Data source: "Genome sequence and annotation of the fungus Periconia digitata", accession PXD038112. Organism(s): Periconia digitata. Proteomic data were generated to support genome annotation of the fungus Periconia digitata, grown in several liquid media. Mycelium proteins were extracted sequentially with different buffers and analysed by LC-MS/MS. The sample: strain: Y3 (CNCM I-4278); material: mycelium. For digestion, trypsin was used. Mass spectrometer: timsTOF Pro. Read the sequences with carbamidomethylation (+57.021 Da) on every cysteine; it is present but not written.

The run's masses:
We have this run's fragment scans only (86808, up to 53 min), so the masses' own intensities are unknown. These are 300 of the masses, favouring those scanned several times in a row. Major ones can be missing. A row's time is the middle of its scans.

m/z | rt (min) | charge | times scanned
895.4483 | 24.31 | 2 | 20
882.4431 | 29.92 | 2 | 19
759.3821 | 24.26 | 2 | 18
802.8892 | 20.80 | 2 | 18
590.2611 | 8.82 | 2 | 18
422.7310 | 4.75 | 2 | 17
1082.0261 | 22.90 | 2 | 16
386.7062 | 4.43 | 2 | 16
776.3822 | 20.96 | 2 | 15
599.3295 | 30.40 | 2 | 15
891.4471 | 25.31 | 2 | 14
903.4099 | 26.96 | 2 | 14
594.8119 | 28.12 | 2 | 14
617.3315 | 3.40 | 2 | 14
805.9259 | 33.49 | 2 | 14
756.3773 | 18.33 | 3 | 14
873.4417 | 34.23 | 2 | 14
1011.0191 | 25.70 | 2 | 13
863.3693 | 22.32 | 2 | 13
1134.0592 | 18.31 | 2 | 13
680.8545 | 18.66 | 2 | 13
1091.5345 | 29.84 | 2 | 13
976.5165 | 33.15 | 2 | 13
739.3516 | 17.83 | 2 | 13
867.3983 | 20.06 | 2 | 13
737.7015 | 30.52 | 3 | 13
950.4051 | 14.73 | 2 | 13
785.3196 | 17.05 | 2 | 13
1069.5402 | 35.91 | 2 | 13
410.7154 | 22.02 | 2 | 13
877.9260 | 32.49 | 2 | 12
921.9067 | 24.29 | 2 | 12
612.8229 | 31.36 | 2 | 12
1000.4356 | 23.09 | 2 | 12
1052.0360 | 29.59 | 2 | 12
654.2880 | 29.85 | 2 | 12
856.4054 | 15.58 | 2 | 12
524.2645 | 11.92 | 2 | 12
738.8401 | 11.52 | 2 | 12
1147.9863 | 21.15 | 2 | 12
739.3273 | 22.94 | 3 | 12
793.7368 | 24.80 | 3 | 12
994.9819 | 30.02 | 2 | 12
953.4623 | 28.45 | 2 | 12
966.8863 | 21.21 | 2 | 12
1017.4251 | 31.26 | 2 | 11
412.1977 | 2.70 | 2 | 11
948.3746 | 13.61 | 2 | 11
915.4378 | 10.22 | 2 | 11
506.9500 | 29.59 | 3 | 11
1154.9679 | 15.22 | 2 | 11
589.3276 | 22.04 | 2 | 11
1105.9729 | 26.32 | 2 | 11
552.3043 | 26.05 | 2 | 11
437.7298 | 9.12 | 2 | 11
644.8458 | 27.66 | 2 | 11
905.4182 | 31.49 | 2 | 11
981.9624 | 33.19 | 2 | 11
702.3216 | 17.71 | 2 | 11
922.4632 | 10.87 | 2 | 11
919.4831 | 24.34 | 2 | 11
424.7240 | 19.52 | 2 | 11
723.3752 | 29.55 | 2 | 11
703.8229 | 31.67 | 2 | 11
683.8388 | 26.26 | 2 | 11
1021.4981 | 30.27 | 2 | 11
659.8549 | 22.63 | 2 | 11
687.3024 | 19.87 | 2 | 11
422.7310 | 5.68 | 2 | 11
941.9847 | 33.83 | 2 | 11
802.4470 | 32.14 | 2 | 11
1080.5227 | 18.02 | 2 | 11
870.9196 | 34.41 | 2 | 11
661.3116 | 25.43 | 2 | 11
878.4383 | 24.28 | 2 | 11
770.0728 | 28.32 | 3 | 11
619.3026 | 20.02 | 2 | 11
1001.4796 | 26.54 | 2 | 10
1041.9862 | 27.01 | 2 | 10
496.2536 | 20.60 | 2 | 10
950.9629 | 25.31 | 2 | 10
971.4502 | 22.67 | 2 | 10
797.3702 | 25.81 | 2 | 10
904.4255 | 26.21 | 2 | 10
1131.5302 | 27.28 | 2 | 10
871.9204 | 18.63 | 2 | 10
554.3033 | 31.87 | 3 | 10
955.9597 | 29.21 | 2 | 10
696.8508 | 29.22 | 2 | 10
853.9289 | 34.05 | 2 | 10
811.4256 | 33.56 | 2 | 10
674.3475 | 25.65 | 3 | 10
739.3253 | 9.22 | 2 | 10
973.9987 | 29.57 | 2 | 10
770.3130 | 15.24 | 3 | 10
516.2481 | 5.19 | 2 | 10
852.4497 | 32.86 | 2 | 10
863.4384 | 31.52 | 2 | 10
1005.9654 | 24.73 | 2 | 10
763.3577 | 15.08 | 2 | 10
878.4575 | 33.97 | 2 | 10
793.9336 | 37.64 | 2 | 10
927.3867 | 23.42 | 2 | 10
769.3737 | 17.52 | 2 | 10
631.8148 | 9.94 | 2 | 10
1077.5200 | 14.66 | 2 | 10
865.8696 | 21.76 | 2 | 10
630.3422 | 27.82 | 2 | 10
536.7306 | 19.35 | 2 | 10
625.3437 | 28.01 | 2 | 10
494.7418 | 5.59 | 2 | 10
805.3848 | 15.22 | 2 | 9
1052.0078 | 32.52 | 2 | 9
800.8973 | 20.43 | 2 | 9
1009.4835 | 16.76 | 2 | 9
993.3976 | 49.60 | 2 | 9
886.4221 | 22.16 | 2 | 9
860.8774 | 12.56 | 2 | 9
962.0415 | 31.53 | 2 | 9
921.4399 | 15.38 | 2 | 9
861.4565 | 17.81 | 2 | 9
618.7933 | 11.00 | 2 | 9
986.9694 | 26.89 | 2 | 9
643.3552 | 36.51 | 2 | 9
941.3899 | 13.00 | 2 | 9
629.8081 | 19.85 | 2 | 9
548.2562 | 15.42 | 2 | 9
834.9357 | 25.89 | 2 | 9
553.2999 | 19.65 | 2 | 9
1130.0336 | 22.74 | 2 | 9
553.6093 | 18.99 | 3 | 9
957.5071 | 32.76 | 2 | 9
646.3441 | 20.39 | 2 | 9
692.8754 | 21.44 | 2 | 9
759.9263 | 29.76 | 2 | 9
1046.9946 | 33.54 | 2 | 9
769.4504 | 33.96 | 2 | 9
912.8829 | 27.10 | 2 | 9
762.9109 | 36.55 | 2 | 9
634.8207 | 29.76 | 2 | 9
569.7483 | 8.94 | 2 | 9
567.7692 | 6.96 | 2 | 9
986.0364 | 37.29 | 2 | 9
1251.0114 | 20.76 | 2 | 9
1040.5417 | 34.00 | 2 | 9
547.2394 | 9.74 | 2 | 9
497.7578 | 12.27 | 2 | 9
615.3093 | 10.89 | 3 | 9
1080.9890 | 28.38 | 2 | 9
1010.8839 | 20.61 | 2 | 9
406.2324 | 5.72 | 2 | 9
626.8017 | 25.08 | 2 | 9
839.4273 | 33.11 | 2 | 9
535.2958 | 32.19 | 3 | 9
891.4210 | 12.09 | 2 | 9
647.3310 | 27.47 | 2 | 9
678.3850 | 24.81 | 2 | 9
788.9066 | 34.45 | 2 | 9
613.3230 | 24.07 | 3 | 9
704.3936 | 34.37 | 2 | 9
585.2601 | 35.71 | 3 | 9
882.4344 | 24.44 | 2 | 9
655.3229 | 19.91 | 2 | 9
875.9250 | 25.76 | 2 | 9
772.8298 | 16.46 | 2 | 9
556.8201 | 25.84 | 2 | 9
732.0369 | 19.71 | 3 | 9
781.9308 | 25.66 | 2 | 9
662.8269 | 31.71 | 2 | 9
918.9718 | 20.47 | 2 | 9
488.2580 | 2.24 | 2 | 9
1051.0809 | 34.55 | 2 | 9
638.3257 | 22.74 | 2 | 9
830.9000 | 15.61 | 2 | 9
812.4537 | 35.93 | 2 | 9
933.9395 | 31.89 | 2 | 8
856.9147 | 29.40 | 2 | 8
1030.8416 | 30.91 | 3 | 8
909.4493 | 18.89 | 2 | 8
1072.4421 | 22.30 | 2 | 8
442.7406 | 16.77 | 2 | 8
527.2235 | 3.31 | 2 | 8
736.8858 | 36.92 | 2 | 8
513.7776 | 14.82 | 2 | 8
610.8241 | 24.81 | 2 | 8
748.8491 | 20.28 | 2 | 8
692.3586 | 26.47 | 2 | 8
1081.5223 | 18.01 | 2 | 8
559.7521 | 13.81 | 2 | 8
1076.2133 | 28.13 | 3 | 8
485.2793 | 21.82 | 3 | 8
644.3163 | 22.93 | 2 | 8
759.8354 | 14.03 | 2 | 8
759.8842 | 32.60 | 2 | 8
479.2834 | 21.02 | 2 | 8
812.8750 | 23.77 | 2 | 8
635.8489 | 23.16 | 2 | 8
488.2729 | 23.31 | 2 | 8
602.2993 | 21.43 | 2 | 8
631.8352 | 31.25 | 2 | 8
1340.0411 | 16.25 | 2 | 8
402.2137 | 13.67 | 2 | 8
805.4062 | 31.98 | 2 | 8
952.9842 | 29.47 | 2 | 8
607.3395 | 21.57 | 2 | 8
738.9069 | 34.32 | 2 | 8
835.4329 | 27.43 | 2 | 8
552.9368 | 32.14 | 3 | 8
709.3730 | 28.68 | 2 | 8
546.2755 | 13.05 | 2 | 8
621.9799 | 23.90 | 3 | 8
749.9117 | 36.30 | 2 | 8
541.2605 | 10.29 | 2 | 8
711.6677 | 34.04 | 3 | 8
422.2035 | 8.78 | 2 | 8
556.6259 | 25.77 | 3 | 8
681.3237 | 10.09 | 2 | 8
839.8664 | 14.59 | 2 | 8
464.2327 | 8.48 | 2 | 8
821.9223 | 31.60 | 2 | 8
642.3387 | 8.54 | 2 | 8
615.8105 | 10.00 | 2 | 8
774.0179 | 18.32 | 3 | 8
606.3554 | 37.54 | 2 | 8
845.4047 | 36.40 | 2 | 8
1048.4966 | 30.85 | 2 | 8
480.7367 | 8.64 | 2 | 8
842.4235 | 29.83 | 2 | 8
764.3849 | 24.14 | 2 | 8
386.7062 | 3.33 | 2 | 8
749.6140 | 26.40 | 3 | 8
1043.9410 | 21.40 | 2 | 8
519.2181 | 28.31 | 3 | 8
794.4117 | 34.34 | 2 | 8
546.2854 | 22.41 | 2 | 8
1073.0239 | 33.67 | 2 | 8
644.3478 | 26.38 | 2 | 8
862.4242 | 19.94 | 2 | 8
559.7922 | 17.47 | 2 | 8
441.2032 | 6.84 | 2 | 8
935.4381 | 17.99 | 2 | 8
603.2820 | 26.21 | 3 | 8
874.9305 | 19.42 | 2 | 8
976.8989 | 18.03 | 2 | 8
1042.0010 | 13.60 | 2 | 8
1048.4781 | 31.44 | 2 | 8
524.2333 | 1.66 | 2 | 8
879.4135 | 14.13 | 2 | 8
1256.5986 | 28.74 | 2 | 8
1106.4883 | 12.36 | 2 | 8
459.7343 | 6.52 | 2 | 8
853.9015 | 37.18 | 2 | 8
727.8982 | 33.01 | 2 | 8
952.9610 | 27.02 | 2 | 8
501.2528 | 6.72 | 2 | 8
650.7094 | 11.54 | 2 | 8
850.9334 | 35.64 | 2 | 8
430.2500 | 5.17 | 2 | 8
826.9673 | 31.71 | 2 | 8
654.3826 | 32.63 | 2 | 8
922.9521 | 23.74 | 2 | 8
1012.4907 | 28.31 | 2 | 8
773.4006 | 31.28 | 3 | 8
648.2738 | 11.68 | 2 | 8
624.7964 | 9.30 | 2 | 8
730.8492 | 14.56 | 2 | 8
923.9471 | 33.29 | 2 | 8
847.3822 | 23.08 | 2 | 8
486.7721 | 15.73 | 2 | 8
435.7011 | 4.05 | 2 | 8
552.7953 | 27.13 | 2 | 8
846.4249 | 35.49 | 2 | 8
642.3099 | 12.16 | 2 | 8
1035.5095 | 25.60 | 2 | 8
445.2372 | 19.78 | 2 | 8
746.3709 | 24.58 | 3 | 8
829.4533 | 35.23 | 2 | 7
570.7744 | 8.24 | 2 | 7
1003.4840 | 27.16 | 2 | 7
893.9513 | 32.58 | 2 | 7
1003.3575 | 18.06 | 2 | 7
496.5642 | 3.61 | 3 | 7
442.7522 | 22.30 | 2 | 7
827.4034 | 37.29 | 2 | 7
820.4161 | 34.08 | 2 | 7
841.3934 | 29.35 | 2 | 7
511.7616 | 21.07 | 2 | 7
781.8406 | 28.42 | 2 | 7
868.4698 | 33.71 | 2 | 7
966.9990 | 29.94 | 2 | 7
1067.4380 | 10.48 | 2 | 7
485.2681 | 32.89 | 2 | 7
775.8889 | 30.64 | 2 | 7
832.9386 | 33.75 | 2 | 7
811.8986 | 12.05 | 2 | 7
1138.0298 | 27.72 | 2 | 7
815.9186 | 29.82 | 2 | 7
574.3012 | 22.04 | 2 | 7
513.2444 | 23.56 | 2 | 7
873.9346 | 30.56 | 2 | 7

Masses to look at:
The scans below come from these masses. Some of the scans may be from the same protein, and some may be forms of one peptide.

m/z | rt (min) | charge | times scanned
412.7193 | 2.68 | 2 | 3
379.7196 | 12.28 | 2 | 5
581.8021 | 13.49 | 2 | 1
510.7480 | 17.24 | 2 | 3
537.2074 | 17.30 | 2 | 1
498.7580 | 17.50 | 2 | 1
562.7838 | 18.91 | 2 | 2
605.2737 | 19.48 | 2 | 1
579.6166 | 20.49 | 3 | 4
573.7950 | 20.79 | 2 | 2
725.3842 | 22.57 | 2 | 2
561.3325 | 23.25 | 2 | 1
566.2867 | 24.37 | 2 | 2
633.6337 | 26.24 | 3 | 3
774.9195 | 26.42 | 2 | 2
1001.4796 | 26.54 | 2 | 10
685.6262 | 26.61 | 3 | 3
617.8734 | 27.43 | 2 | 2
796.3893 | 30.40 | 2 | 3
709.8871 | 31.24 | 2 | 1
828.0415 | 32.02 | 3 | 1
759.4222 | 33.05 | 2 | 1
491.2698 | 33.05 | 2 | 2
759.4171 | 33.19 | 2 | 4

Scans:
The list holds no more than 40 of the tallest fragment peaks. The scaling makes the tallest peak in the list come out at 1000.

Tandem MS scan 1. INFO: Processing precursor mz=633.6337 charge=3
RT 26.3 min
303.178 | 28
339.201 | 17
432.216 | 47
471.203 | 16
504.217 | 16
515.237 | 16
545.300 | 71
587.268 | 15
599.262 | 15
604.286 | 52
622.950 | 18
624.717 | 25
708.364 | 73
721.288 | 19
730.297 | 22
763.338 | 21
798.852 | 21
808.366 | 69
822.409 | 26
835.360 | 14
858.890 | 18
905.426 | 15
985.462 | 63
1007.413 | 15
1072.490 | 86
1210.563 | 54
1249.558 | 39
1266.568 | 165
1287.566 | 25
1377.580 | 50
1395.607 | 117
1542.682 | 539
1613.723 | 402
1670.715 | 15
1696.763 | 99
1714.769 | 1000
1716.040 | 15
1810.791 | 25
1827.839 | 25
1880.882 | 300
Peptide matches:
#1 ALTAFEGHSYNYIEGAR | 99%
Protein: Glutamate dehydrogenase (PDIGIT_LOCUS11818, A0A9W4UM32)
Ion assignments: y3 303.178; b4-H2O 339.201; y4 432.216; y5 545.300; b11-H2O²⁺ 587.268; y6 708.364; y13-NH3²⁺ 763.338; y14-NH3²⁺ 798.852; y7 822.409; y16-H2O²⁺ 905.426; y8 985.462; y9 1072.490; y11-NH3 1249.558; y11 1266.568; y12-H2O 1377.580; y12 1395.607; y13 1542.682; y14 1613.723; y15-H2O 1696.763; y15 1714.769; y16-NH3 1810.791; y16 1827.839

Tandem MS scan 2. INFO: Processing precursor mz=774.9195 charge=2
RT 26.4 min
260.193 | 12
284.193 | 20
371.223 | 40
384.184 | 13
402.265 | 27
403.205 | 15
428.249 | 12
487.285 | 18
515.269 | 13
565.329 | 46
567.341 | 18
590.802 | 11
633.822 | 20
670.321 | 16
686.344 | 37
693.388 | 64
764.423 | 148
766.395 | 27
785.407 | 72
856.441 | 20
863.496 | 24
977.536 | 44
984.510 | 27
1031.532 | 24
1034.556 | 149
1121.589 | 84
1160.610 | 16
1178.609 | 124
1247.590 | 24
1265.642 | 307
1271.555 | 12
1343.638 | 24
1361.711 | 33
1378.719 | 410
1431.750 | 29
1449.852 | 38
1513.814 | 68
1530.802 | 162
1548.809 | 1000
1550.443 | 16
Peptide matches:
#1 VAISGSGNVAQYAALK | 99%
Protein: Glutamate dehydrogenase (PDIGIT_LOCUS11818, A0A9W4UM32)
Ion assignments: y2 260.193; b3 284.193; b4 371.223; y4 402.265; b5 428.249; a6 487.285; b6 515.269; y5 565.329; b8 686.344; y6 693.388; y7 764.423; precursor-NH3²⁺ 766.395; b9 785.407; b10 856.441; y8 863.496; y9 977.536; b11 984.510; y10 1034.556; y11 1121.589; y12-H2O 1160.610; y12 1178.609; y13 1265.642; y14-NH3 1361.711; y14 1378.719; y15-H2O 1431.750

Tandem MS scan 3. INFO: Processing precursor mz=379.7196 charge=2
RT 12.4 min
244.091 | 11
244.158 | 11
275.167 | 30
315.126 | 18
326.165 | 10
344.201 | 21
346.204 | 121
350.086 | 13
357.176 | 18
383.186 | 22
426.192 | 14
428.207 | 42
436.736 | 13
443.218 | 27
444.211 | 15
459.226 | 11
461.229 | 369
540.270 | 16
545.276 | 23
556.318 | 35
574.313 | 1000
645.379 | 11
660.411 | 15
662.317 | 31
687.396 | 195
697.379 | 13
Peptide matches:
#1 ALIDAGAK | 99%
Protein: Glutamate dehydrogenase (PDIGIT_LOCUS11818, A0A9W4UM32)
Ion assignments: int. DAG 244.091; y3 275.167; int. DAGA 315.126; y7²⁺ 344.201; y4 346.204; y5-H2O 443.218; y5 461.229; y6 574.313; y7 687.396

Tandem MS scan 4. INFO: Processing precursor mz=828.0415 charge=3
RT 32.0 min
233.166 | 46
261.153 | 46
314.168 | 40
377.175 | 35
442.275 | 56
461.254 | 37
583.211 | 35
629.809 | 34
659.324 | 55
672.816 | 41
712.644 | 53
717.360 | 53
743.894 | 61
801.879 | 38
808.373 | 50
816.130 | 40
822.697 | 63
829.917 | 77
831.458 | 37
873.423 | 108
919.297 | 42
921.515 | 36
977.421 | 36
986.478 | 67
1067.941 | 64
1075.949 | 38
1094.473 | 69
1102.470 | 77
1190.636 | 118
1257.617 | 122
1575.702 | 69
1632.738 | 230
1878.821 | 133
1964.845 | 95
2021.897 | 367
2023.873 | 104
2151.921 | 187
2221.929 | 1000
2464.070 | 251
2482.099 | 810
Peptide matches:
#1 FIAEGSNMGCTQEAIDVFEAHR | 90%
Protein: Glutamate dehydrogenase (PDIGIT_LOCUS11818, A0A9W4UM32)
Ion assignments: a2 233.166; int. IAE 314.168; y5 659.324; y14-NH3²⁺ 808.373; y7 873.423; y19²⁺ 1075.949; y20-H2O²⁺ 1102.470; y13 1575.702; y14 1632.738; y17 1964.845; y18 2021.897; y20 2221.929; precursor 2482.099

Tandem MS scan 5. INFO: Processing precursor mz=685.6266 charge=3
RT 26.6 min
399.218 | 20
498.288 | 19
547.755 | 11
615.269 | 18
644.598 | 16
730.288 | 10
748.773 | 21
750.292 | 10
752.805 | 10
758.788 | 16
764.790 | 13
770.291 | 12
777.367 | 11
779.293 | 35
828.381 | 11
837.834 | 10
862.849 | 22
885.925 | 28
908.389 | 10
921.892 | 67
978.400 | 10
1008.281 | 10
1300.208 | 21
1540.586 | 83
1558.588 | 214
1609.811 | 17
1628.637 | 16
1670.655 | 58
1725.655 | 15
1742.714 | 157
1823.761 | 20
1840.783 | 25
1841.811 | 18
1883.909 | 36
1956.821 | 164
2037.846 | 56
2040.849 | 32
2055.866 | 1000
Peptide matches:
#1 VDVALPSATQNEVSEDEAK and an iron(III) ion in place of three protons (+52.911 Da), position not fixed by the fragments | 40%
Protein: Glutamate dehydrogenase (PDIGIT_LOCUS11818, A0A9W4UM32), if the peptide is right
Ion assignments: b5 498.288; y14-H2O²⁺ 770.291; y7 777.367; y14²⁺ 779.293; y16-NH3²⁺ 862.849; y18²⁺ 978.400; y15 1670.655; y17-NH3 1823.761; y17 1840.783

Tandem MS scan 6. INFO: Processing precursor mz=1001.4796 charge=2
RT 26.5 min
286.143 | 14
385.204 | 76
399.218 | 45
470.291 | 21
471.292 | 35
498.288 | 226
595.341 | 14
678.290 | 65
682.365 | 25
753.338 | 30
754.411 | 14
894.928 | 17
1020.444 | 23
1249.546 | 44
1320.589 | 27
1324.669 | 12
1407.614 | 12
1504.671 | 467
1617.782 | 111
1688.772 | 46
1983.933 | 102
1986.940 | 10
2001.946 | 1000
Peptide matches:
#1 VDVALPSATQNEVSEDEAK | 90%
Protein: Glutamate dehydrogenase (PDIGIT_LOCUS11818, A0A9W4UM32)
Ion assignments: b4 385.204; int. DVAL 399.218; a5 470.291; b5 498.288; b6 595.341; y6 678.290; b7 682.365; y9 1020.444; y11 1249.546; y12 1320.589; b13 1324.669; y13 1407.614; y14 1504.671; y16 1688.772; precursor 2001.946

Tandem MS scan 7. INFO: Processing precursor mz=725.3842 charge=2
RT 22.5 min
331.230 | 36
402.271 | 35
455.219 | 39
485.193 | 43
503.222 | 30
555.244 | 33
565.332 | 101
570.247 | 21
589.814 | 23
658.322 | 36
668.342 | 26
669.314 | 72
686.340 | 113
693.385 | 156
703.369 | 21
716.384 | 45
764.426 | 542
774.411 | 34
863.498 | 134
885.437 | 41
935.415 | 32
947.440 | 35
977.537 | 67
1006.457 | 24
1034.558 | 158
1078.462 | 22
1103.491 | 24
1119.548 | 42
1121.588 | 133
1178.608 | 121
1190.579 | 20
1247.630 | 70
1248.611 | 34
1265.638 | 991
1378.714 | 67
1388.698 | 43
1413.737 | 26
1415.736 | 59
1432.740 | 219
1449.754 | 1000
Compared with scan 2, the neutral mass is about 99.07 Da lighter. Shared peaks include scan 2's y7, y8, y9, y10, y11, y12, y13 and y14. Moved by the same mass: that scan's b9 to 686.340 (b8 here), b11 to 885.437 (b10 here).
Peptide matches:
#1 AISGSGNVAQYAALK | 99%
Protein: Glutamate dehydrogenase (PDIGIT_LOCUS11818, A0A9W4UM32)
Ion assignments: y3 331.230; y4 402.271; b6-H2O 455.219; y5 565.332; b7-NH3 570.247; y12²⁺ 589.814; b8-H2O 668.342; b8-NH3 669.314; b8 686.340; y6 693.385; precursor-H2O²⁺ 716.384; y7 764.426; y8 863.498; b10 885.437; y9 977.537; y10 1034.558; b12 1119.548; y11 1121.588; y12 1178.608; b13 1190.579; y13-H2O 1247.630; y13-NH3 1248.611; y13 1265.638; y14 1378.714; precursor 1449.754

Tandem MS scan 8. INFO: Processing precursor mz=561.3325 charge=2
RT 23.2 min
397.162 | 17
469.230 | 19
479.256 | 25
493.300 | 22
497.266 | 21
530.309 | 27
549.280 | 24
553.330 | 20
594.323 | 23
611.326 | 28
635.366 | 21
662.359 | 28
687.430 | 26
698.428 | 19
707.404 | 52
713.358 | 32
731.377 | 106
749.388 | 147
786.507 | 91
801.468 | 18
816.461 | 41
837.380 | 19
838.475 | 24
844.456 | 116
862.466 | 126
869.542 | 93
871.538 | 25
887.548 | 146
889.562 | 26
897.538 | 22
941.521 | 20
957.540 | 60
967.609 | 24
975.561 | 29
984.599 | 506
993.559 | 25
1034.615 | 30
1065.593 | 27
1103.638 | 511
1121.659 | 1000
Peptide matches:
#1 HPTVNLSILK | 99%
Protein: Glutamate dehydrogenase (PDIGIT_LOCUS11818, A0A9W4UM32)
Ion assignments: b5 549.280; b6 662.359; y6 687.430; b7-H2O 731.377; b7 749.388; y7 786.507; b8-H2O 844.456; b8 862.466; y8-H2O 869.542; y8 887.548; b9-H2O 957.540; b9 975.561; y9 984.599; precursor 1121.659

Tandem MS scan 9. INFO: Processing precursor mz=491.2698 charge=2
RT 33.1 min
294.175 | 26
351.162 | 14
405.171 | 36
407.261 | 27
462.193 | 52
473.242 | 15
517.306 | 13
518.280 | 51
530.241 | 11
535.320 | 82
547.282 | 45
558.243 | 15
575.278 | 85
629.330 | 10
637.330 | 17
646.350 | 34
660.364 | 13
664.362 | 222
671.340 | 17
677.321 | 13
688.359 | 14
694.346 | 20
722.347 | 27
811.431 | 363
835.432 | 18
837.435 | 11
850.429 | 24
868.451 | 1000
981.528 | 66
Peptide matches:
#1 LGFEQIFK | 99%
Protein: Glutamate dehydrogenase (PDIGIT_LOCUS11818, A0A9W4UM32)
Ion assignments: int. FEQ 405.171; y3 407.261; int. GFEQ 462.193; y4-H2O 517.306; y4 535.320; a5 547.282; b5 575.278; y5-H2O 646.350; a6 660.364; y5 664.362; b6-NH3 671.340; b6 688.359; y6 811.431; b7 835.432; y7 868.451; precursor 981.528

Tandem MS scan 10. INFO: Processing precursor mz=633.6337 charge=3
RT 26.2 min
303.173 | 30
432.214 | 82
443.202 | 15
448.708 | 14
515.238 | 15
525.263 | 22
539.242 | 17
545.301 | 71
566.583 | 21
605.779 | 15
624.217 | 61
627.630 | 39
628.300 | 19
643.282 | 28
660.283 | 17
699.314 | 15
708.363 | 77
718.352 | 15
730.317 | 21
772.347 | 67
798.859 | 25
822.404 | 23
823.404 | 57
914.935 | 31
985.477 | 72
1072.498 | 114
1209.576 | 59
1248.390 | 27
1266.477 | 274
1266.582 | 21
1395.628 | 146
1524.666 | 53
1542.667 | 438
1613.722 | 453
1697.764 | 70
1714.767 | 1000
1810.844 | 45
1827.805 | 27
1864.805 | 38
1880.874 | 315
Same precursor as scan 1 and at about the same time. The peaks in common include that scan's y7, y8, y9, y11, y12, y13, y14 and y15.
Peptide matches:
#1 ALTAFEGHSYNYIEGAR | 99%
Protein: Glutamate dehydrogenase (PDIGIT_LOCUS11818, A0A9W4UM32)
Ion assignments: y3 303.173; y4 432.214; b9-H2O²⁺ 448.708; b10²⁺ 539.242; y5 545.301; precursor-H2O³⁺ 627.630; y6 708.363; b14²⁺ 798.859; y7 822.404; y8 985.477; y9 1072.498; y10 1209.576; y11 1266.582; y12 1395.628; y13-H2O 1524.666; y13 1542.667; y14 1613.722; y15-NH3 1697.764; y15 1714.767; y16-NH3 1810.844

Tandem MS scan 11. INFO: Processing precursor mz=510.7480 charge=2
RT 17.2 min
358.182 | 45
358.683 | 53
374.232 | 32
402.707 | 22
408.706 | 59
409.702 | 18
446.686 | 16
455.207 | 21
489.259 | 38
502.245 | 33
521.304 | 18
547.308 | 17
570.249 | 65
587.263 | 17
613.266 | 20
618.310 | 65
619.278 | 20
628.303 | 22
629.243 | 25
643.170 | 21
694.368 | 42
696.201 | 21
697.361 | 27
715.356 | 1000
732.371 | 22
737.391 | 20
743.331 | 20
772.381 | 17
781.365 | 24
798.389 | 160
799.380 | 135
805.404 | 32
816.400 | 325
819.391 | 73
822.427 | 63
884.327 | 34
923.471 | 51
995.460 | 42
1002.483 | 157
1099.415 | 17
Peptide matches:
#1 GFTPEDINK | 98%
Protein: Glutamate dehydrogenase (PDIGIT_LOCUS11818, A0A9W4UM32)
Ion assignments: y6²⁺ 358.182; y3 374.232; y7²⁺ 408.706; int. PEDI 455.207; y4 489.259; precursor-NH3²⁺ 502.245; y5 618.310; b6-H2O 629.243; y6 715.356; y7-H2O 798.389; y7-NH3 799.380; y7 816.400

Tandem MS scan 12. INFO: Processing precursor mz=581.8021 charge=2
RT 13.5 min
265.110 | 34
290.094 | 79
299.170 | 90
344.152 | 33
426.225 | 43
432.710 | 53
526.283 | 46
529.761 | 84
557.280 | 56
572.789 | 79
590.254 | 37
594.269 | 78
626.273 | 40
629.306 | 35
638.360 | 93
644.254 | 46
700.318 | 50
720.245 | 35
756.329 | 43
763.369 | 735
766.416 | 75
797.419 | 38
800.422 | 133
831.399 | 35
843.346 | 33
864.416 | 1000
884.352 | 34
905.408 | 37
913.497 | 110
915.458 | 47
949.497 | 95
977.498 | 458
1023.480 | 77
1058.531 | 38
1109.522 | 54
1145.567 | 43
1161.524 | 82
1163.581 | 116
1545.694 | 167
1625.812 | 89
Peptide matches:
#1 NALTGLNM[Oxidation]GGAK | 85%
Protein: Glutamate dehydrogenase (PDIGIT_LOCUS11818, A0A9W4UM32)
Ion assignments: b3 299.170; y9²⁺ 432.710; precursor-H2O²⁺ 572.789; y8 763.369; y9-CH4SO 800.422; b8 831.399; y9 864.416; y10-CH4SO 913.497; y10 977.498

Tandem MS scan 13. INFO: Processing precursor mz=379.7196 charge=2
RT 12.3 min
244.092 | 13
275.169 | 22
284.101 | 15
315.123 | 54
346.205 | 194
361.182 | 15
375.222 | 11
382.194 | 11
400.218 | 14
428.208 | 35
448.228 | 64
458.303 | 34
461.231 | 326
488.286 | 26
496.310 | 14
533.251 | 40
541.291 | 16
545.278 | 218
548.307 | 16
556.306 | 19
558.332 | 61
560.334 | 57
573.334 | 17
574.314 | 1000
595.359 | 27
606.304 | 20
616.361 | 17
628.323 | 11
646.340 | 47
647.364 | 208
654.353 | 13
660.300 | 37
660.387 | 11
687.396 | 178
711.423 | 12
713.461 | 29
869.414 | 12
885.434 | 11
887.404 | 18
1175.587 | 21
The same precursor as scan 3 and at about the same time. Shared peaks include that scan's y3, y4, y5, y6 and y7.
Peptide matches:
#1 ALIDAGAK | 99%
Protein: Glutamate dehydrogenase (PDIGIT_LOCUS11818, A0A9W4UM32)
Ion assignments: int. DAG 244.092; y3 275.169; y4 346.205; y5 461.231; b6 541.291; y6-H2O 556.306; y6 574.314; y7 687.396

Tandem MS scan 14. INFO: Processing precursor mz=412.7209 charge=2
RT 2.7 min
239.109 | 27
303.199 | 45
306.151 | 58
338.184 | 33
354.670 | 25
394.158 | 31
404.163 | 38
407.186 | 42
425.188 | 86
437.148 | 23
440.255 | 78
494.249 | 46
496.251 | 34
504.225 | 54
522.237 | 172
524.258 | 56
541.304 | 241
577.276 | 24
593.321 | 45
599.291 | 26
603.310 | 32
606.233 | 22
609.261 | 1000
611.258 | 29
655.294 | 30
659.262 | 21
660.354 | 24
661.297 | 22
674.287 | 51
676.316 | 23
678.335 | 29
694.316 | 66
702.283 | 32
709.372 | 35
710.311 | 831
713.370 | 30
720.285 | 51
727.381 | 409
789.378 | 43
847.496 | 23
Peptide matches:
#1 PWTHVGK | 99%
Protein: Glutamate dehydrogenase (PDIGIT_LOCUS11818, A0A9W4UM32)
Ion assignments: y3 303.199; int. WTH 425.188; y4 440.255; a4 494.249; b4-H2O 504.225; b4 522.237; int. WTHV 524.258; y5 541.304; b6 678.335; y6-H2O 709.372; y6 727.381

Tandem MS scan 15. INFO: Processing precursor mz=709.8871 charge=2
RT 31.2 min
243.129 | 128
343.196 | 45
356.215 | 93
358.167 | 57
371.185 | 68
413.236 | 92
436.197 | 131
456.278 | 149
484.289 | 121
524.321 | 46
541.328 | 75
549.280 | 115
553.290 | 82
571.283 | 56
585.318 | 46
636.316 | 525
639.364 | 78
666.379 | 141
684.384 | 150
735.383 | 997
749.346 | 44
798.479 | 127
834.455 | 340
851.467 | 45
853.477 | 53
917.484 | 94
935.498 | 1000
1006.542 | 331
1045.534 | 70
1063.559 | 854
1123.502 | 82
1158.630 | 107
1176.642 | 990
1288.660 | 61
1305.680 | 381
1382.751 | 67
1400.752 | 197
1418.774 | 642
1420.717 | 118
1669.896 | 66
Peptide matches:
#1 IELGATVVSLSDSK | 99%
Protein: Glutamate dehydrogenase (PDIGIT_LOCUS11818, A0A9W4UM32)
Ion assignments: b2 243.129; int. LGAT 343.196; b3 356.215; b4 413.236; y4 436.197; y5 549.280; b6 585.318; y6 636.316; b7-H2O 666.379; b7 684.384; y7 735.383; y8 834.455; y9-H2O 917.484; y9 935.498; y10 1006.542; y11-H2O 1045.534; y11 1063.559; y12-H2O 1158.630; y12 1176.642; y13-NH3 1288.660; y13 1305.680

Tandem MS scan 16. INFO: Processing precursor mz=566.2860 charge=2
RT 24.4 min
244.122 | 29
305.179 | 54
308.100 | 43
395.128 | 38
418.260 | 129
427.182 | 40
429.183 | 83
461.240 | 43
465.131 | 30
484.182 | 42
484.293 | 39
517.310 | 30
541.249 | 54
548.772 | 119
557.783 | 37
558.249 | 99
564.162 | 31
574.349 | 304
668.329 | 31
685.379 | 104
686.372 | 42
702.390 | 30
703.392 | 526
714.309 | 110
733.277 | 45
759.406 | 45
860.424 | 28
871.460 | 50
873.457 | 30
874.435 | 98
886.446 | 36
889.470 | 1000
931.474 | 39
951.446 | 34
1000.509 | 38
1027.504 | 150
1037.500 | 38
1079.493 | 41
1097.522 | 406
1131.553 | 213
Peptide matches:
#1 NQWEGVLTGK | 99%
Protein: Glutamate dehydrogenase (PDIGIT_LOCUS11818, A0A9W4UM32)
Ion assignments: y3 305.179; y4 418.260; b3 429.183; precursor-NH3²⁺ 557.783; y6 574.349; y7-H2O 685.379; y7-NH3 686.372; y7 703.392; b6 714.309; y8-H2O 871.460; y8 889.470; y9-NH3 1000.509

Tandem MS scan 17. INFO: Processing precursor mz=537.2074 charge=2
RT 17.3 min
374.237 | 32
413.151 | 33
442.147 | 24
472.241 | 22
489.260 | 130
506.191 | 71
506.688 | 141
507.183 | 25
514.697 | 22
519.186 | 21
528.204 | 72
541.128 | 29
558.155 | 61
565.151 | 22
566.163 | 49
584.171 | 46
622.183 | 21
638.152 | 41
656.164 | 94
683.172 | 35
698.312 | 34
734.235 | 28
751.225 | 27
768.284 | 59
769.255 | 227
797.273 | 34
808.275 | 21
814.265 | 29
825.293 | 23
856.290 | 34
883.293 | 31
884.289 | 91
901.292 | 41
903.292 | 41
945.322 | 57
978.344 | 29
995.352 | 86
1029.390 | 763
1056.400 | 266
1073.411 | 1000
Peptide matches:
#1 GFTPEDINK with an iron(III) ion in place of three protons (+52.911 Da); the site is not settled | 40%
Protein: Glutamate dehydrogenase (PDIGIT_LOCUS11818, A0A9W4UM32), if the peptide is right
Ion assignments: y3 374.237; y4-NH3 472.241; y4 489.260; precursor-H2O²⁺ 528.204; y6 768.284; precursor 1073.411

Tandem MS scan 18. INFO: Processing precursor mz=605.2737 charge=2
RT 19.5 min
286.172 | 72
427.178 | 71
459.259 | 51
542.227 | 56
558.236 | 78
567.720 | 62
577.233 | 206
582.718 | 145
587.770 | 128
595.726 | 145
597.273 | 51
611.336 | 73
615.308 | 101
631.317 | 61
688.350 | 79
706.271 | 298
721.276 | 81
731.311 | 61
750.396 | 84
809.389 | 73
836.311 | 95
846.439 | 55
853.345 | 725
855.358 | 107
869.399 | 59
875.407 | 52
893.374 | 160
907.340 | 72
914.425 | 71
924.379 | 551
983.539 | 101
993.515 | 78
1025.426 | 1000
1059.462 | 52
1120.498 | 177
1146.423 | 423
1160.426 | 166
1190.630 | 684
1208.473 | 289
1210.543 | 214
Against scan 1, this peptide measures about 689.35 Da lighter. Shifted by that mass: scan 1's y11 to 577.233 (y5 here), y12 to 706.271 (y6 here), y13 to 853.345 (y7 here), y14 to 924.379 (y8 here), y15 to 1025.426 (y9 here).
Peptide matches:
#1 ALTAFEGHSYN | 99%
Protein: Glutamate dehydrogenase (PDIGIT_LOCUS11818, A0A9W4UM32)
Ion assignments: b3 286.172; y7²⁺ 427.178; y5 577.233; b6-H2O 615.308; y6 706.271; b8-H2O 809.389; y7-NH3 836.311; y7 853.345; y8-NH3 907.340; b9 914.425; y8 924.379; y9 1025.426; b10-H2O 1059.462; y10-H2O 1120.498

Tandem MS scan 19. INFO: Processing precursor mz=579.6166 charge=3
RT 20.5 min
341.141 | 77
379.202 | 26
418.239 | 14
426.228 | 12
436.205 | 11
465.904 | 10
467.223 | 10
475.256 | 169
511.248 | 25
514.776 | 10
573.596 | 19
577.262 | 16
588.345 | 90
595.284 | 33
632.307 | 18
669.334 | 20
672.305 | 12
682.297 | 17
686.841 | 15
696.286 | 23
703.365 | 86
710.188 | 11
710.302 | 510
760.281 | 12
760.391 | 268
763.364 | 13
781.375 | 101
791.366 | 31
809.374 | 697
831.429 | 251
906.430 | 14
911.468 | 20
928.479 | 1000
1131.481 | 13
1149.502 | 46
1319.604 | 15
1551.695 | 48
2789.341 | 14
Peptide matches:
#1 HIGADTDVPAGDIGVSGR | 99%
Protein: Glutamate dehydrogenase (PDIGIT_LOCUS11818, A0A9W4UM32)
Ion assignments: int. PAGD 341.141; b4 379.202; y4 418.239; y5 475.256; int. PAGDIG 511.248; b6-H2O 577.262; y6 588.345; b6 595.284; y7 703.365; b7 710.302; y8 760.391; a8 781.375; b8-H2O 791.366; b8 809.374; y9 831.429; b9 906.430; y10-NH3 911.468; y10 928.479; b12-H2O 1131.481; b12 1149.502; b14 1319.604

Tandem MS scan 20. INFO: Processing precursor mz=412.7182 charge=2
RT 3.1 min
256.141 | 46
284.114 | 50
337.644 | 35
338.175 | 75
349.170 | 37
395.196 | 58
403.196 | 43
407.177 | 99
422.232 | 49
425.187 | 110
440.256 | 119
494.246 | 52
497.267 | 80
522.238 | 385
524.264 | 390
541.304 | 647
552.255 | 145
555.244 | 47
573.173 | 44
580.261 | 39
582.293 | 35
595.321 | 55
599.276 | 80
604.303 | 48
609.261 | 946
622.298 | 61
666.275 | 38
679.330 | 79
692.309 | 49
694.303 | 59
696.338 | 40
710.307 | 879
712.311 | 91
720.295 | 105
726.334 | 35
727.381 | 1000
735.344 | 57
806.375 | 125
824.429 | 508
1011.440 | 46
Same precursor as scan 14 and at about the same time. Shared peaks include that scan's b4, y4, y5 and y6.
Peptide matches:
#1 PWTHVGK | 85%
Protein: Glutamate dehydrogenase (PDIGIT_LOCUS11818, A0A9W4UM32)
Ion assignments: a2 256.141; y4 440.256; b4 522.238; int. WTHV 524.264; y5 541.304; y6 727.381

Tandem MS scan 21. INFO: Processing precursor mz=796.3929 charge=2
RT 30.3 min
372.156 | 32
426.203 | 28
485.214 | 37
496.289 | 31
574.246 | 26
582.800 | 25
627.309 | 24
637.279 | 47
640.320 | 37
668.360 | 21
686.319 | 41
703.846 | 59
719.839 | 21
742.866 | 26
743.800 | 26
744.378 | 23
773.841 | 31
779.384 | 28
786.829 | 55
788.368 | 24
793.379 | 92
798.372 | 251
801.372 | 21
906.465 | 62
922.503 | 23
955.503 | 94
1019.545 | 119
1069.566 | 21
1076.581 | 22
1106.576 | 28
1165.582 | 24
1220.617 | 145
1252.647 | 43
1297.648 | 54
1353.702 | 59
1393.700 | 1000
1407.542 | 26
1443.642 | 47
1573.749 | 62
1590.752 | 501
Peptide matches:
#1 GGAWGGSLIRPEATGY | 99%
Protein: Glutamate dehydrogenase (PDIGIT_LOCUS11818, A0A9W4UM32)
Ion assignments: y6 637.279; b8 686.319; y13²⁺ 703.846; y7 793.379; y8 906.465; b10 955.503; y9 1019.545; y10 1106.576; y12 1220.617

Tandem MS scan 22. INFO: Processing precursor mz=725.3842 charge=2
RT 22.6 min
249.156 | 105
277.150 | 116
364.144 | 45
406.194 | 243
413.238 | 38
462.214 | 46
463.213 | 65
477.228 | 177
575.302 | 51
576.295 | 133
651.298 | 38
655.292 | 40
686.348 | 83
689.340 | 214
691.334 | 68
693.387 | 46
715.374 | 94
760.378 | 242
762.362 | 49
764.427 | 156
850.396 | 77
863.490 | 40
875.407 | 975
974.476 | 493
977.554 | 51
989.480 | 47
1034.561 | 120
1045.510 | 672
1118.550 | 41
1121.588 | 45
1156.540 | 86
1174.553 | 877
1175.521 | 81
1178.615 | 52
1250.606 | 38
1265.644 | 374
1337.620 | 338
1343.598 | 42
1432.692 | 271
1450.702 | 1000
The same precursor as scan 7 and at about the same time. The peaks in common include scan 7's y6, y7, y8, y9, y10, y11, y12 and y13.
Peptide matches:
#1 AISGSGNVAQYAALK | 90%
Protein: Glutamate dehydrogenase (PDIGIT_LOCUS11818, A0A9W4UM32)
Ion assignments: b8 686.348; y6 693.387; y7 764.427; y8 863.490; y9 977.554; y10 1034.561; y11 1121.588; y12 1178.615; y13 1265.644

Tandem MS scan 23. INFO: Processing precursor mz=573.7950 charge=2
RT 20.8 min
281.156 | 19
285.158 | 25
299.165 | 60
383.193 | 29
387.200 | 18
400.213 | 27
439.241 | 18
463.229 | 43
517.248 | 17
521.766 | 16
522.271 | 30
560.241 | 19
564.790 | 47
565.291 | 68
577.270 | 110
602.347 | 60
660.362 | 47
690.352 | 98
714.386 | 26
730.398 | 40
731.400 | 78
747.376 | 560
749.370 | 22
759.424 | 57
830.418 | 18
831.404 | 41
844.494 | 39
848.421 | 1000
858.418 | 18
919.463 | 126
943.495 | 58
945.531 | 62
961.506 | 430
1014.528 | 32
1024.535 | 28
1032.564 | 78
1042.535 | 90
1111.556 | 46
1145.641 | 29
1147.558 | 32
Relative to scan 12, this peptide measures about 16.01 Da lighter. The peaks in common include that scan's b3. Shifted by that mass: that scan's y9 to 848.421, y10 to 961.506.
Peptide matches:
#1 NALTGLNMGGAK | 99%
Protein: Glutamate dehydrogenase (PDIGIT_LOCUS11818, A0A9W4UM32)
Ion assignments: b3-H2O 281.156; b3 299.165; b4-NH3 383.193; b4 400.213; y5 463.229; y6-NH3 560.241; precursor-H2O²⁺ 564.790; y6 577.270; y7 690.352; y8 747.376; y9-H2O 830.418; y9-NH3 831.404; y9 848.421; y10-H2O 943.495; y10 961.506; y11-H2O 1014.528

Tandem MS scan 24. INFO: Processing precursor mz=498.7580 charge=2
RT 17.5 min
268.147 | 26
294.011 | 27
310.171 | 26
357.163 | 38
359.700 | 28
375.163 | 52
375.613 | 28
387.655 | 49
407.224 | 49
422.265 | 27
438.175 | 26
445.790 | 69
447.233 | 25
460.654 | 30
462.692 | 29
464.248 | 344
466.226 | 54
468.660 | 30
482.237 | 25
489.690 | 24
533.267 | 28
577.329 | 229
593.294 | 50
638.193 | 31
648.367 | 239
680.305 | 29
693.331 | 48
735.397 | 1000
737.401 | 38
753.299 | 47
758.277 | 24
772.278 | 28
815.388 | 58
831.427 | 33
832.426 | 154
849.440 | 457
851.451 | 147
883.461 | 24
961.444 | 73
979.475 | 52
Peptide matches:
#1 FNSALGPYK | 99%
Protein: Glutamate dehydrogenase (PDIGIT_LOCUS11818, A0A9W4UM32)
Ion assignments: y2 310.171; y3 407.224; y4 464.248; b5 533.267; y5 577.329; y6 648.367; y7 735.397; y8-H2O 831.427; y8 849.440

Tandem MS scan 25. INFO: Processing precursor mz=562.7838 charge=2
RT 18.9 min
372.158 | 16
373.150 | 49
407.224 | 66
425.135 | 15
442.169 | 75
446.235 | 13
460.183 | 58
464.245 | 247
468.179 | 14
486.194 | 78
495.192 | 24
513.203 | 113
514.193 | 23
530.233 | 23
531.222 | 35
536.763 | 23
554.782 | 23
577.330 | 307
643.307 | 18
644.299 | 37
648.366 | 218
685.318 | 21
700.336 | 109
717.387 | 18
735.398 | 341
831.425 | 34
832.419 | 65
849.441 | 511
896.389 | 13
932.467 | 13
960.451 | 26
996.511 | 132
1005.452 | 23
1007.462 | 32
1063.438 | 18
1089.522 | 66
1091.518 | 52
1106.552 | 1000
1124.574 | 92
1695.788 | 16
Relative to scan 24, this peptide measures about 128.05 Da heavier. The peaks in common include scan 24's y3, y4, y5, y6, y7 and y8.
Peptide matches:
#1 QFNSALGPYK | 99%
Protein: Glutamate dehydrogenase (PDIGIT_LOCUS11818, A0A9W4UM32)
Ion assignments: b3-NH3 373.150; y3 407.224; y4-H2O 446.235; b4-NH3 460.183; y4 464.245; b5-H2O 530.233; y5 577.330; b6-NH3 644.299; y6 648.366; b7-H2O 700.336; y7-H2O 717.387; y7 735.398; y8-H2O 831.425; y8-NH3 832.419; y8 849.441; b9-H2O 960.451; y9 996.511

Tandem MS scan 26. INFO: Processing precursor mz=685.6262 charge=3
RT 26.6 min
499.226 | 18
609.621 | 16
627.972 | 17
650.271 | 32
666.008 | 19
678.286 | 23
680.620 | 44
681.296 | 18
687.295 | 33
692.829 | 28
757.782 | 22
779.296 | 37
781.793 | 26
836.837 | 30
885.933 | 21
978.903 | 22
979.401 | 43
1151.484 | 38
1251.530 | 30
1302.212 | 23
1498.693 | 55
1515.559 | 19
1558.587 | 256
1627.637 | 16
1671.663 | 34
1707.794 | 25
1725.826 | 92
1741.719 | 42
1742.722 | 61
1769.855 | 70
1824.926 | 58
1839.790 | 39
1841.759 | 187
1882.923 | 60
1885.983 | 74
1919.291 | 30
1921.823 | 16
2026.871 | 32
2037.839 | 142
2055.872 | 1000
Peptide matches:
#1 VDVALPSATQNEVSEDEAK with an iron(III) ion in place of three protons (+52.911 Da); the site is not settled | 40%
Protein: Glutamate dehydrogenase (PDIGIT_LOCUS11818, A0A9W4UM32), if the peptide is right
Ion assignments: y6 678.286; y14²⁺ 779.296; y16 1741.719; y16 iso1 1742.722

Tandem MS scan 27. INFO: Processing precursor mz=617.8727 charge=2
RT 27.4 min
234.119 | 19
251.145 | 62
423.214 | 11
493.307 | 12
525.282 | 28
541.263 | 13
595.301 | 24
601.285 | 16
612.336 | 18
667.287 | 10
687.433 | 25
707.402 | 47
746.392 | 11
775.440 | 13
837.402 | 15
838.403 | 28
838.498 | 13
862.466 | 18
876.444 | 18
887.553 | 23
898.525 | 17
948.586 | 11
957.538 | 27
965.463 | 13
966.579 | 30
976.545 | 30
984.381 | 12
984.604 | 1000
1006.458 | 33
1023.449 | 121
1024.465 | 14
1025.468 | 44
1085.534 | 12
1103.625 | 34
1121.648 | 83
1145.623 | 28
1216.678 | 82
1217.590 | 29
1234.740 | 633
Compared with scan 8, the neutral mass is about 113.08 Da heavier. Shared peaks include that scan's y6, y8 and y9. Shifted by that mass: that scan's b6 to 775.440 (b7 here), b7 to 862.466 (b8 here).
Peptide matches:
#1 LHPTVNLSILK | 99%
Protein: Glutamate dehydrogenase (PDIGIT_LOCUS11818, A0A9W4UM32)
Ion assignments: b2 251.145; y6 687.433; b7 775.440; b8 862.466; y8 887.553; b9-H2O 957.538; y9-H2O 966.579; y9 984.604; y10 1121.648; precursor 1234.740

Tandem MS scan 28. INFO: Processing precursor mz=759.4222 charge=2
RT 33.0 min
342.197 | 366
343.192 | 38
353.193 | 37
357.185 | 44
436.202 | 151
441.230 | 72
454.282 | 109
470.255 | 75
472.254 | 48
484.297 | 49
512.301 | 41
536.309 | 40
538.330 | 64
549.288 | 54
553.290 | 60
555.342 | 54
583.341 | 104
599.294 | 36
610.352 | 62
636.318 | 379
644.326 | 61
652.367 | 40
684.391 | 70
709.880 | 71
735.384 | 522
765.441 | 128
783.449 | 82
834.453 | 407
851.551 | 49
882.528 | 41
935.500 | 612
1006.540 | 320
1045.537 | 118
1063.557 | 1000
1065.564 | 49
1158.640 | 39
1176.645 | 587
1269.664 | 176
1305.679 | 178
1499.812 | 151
Against scan 15, this peptide measures about 99.07 Da heavier. Shared peaks include that scan's y6, y7, y8, y9, y10, y11, y12 and y13. Shifted by that mass: that scan's b2 to 342.197 (b3 here), b4 to 512.301 (b5 here), b6 to 684.391 (b7 here), b7 to 783.449 (b8 here).
Peptide matches:
#1 VIELGATVVSLSDSK | 99%
Protein: Glutamate dehydrogenase (PDIGIT_LOCUS11818, A0A9W4UM32)
Ion assignments: b3 342.197; y4 436.202; b5 512.301; y5 549.288; b6 583.341; y6 636.318; b7 684.391; y14²⁺ 709.880; y7 735.384; b8-H2O 765.441; b8 783.449; y8 834.453; b9 882.528; y9 935.500; y10 1006.540; y11-H2O 1045.537; y11 1063.557; y12-H2O 1158.640; y12 1176.645; y13 1305.679

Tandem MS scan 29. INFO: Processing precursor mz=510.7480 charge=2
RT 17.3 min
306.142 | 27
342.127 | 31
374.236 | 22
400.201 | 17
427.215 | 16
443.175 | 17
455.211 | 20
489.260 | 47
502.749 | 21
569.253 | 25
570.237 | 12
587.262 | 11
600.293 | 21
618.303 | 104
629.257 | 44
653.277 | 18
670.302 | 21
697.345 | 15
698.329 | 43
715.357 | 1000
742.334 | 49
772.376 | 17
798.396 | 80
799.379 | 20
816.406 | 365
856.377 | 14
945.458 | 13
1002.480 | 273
Same precursor as scan 11 and at about the same time. The peaks in common include that scan's y3, y4, y5, y6 and y7.
Peptide matches:
#1 GFTPEDINK | 99%
Protein: Glutamate dehydrogenase (PDIGIT_LOCUS11818, A0A9W4UM32)
Ion assignments: b3 306.142; int. PED 342.127; y3 374.236; int. TPED 443.175; int. PEDI 455.211; y4 489.260; int. PEDIN 569.253; y5-H2O 600.293; y5 618.303; b6-H2O 629.257; y6-H2O 697.345; y6-NH3 698.329; y6 715.357; b7-H2O 742.334; y7-H2O 798.396; y7-NH3 799.379; y7 816.406; b8-H2O 856.377; y8-H2O 945.458

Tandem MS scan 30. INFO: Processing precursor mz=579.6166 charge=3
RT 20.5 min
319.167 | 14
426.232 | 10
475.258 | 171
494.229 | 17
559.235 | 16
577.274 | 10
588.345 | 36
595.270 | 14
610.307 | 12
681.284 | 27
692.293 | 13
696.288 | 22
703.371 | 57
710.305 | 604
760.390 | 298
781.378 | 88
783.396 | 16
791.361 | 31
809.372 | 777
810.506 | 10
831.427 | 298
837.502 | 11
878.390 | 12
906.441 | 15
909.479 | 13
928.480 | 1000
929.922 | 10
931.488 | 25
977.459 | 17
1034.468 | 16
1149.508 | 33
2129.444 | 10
Same precursor as scan 19 and at about the same time. Shared peaks include scan 19's b8, b12, y5, y6, y7, y8, y9 and y10.
Peptide matches:
#1 HIGADTDVPAGDIGVSGR | 99%
Protein: Glutamate dehydrogenase (PDIGIT_LOCUS11818, A0A9W4UM32)
Ion assignments: y3 319.167; y5 475.258; b5 494.229; b6-H2O 577.274; y6 588.345; b6 595.270; b7-H2O 692.293; y7 703.371; b7 710.305; y8 760.390; a8 781.378; b8-H2O 791.361; b8 809.372; y9 831.427; y10 928.480; b10 977.459; b11 1034.468; b12 1149.508

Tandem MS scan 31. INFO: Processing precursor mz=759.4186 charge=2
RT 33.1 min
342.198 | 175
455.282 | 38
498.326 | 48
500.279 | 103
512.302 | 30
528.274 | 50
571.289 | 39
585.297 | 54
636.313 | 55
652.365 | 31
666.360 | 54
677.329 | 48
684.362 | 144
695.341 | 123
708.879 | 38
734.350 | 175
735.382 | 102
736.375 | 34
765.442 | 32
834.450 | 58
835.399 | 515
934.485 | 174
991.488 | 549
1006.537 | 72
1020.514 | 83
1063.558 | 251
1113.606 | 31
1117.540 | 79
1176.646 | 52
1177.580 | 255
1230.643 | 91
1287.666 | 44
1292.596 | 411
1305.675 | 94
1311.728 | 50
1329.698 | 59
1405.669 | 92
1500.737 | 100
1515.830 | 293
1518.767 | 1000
Same precursor as scan 28 and at about the same time. The peaks in common include that scan's b5, y6, y7, y8, y10, y11, y12 and y13.
Peptide matches:
#1 VIELGATVVSLSDSK | 99%
Protein: Glutamate dehydrogenase (PDIGIT_LOCUS11818, A0A9W4UM32)
Ion assignments: b3 342.198; b4 455.282; b5 512.302; y6 636.313; y7 735.382; b8-H2O 765.442; y8 834.450; y10 1006.537; y11 1063.558; y12 1176.646; y13-H2O 1287.666; y13 1305.675
Probable co-eluting peptide: LLDWGVTSEEELK, 2+, precursor 759.89. Ions: b4 528.274; b5 585.297; b6 684.362; y6 734.350; y7 835.399; y9 991.488; y11 1292.596; y12 1405.669

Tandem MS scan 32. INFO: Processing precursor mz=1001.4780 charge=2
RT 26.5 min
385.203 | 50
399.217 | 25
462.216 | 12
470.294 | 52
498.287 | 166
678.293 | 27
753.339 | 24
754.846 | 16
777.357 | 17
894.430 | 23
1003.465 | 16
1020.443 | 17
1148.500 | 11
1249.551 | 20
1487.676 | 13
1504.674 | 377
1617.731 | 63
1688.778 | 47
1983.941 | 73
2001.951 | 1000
Same precursor as scan 6 and at about the same time. The peaks in common include scan 6's b4, b5, y6, y9, y11, y14 and y16.
Peptide matches:
#1 VDVALPSATQNEVSEDEAK | 99%
Protein: Glutamate dehydrogenase (PDIGIT_LOCUS11818, A0A9W4UM32)
Ion assignments: b4 385.203; y4 462.216; a5 470.294; b5 498.287; y6 678.293; y7 777.357; y17²⁺ 894.430; y9 1020.443; y10 1148.500; y11 1249.551; y14 1504.674; y15 1617.731; y16 1688.778; precursor 2001.951

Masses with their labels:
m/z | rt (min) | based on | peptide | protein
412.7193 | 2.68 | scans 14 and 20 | PWTHVGK | Glutamate dehydrogenase (A0A9W4UM32)
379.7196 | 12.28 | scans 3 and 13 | ALIDAGAK | Glutamate dehydrogenase (A0A9W4UM32)
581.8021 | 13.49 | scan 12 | NALTGLNM[Oxidation]GGAK | Glutamate dehydrogenase (A0A9W4UM32)
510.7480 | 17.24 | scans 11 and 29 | GFTPEDINK | Glutamate dehydrogenase (A0A9W4UM32)
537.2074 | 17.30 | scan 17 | GFTPEDINK + an iron(III) ion in place of three protons (+52.911 Da) (site open) (only a guess) | Glutamate dehydrogenase (A0A9W4UM32), if the peptide is right
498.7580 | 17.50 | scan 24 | FNSALGPYK | Glutamate dehydrogenase (A0A9W4UM32)
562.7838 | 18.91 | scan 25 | QFNSALGPYK | Glutamate dehydrogenase (A0A9W4UM32)
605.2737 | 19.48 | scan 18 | ALTAFEGHSYN | Glutamate dehydrogenase (A0A9W4UM32)
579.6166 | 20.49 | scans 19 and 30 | HIGADTDVPAGDIGVSGR | Glutamate dehydrogenase (A0A9W4UM32)
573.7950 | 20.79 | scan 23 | NALTGLNMGGAK | Glutamate dehydrogenase (A0A9W4UM32)
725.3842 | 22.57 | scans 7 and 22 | AISGSGNVAQYAALK | Glutamate dehydrogenase (A0A9W4UM32)
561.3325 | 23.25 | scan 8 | HPTVNLSILK | Glutamate dehydrogenase (A0A9W4UM32)
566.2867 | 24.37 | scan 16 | NQWEGVLTGK | Glutamate dehydrogenase (A0A9W4UM32)
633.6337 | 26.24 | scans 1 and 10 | ALTAFEGHSYNYIEGAR | Glutamate dehydrogenase (A0A9W4UM32)
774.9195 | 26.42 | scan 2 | VAISGSGNVAQYAALK | Glutamate dehydrogenase (A0A9W4UM32)
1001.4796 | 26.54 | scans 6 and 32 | VDVALPSATQNEVSEDEAK | Glutamate dehydrogenase (A0A9W4UM32)
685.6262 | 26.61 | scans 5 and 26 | VDVALPSATQNEVSEDEAK, carrying an iron(III) ion in place of three protons (+52.911 Da) at an undetermined site (only a guess) | Glutamate dehydrogenase (A0A9W4UM32), if the peptide is right
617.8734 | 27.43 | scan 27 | LHPTVNLSILK | Glutamate dehydrogenase (A0A9W4UM32)
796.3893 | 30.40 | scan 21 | GGAWGGSLIRPEATGY | Glutamate dehydrogenase (A0A9W4UM32)
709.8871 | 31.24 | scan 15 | IELGATVVSLSDSK | Glutamate dehydrogenase (A0A9W4UM32)
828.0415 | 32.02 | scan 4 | FIAEGSNMGCTQEAIDVFEAHR | Glutamate dehydrogenase (A0A9W4UM32)
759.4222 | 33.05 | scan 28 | VIELGATVVSLSDSK | Glutamate dehydrogenase (A0A9W4UM32)
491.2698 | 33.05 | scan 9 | LGFEQIFK | Glutamate dehydrogenase (A0A9W4UM32)
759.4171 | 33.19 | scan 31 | VIELGATVVSLSDSK | Glutamate dehydrogenase (A0A9W4UM32)

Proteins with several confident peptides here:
- Scans 1, 2, 3, 4, 6, 7, 8, 9, 10, 11, 12, 13, 14, 15, 16, 18, 19, 20, 21, 22, 23, 24, 25, 27, 28, 29, 30, 31 and 32: 20 peptides of Glutamate dehydrogenase (PDIGIT_LOCUS11818, A0A9W4UM32). These scans cover residues 68-77, 82-92, 94-113, 142-159, 173-198, 223-253, 263-271 and 281-353 of its 451 residues. Scans 5, 17 and 26 may belong here too.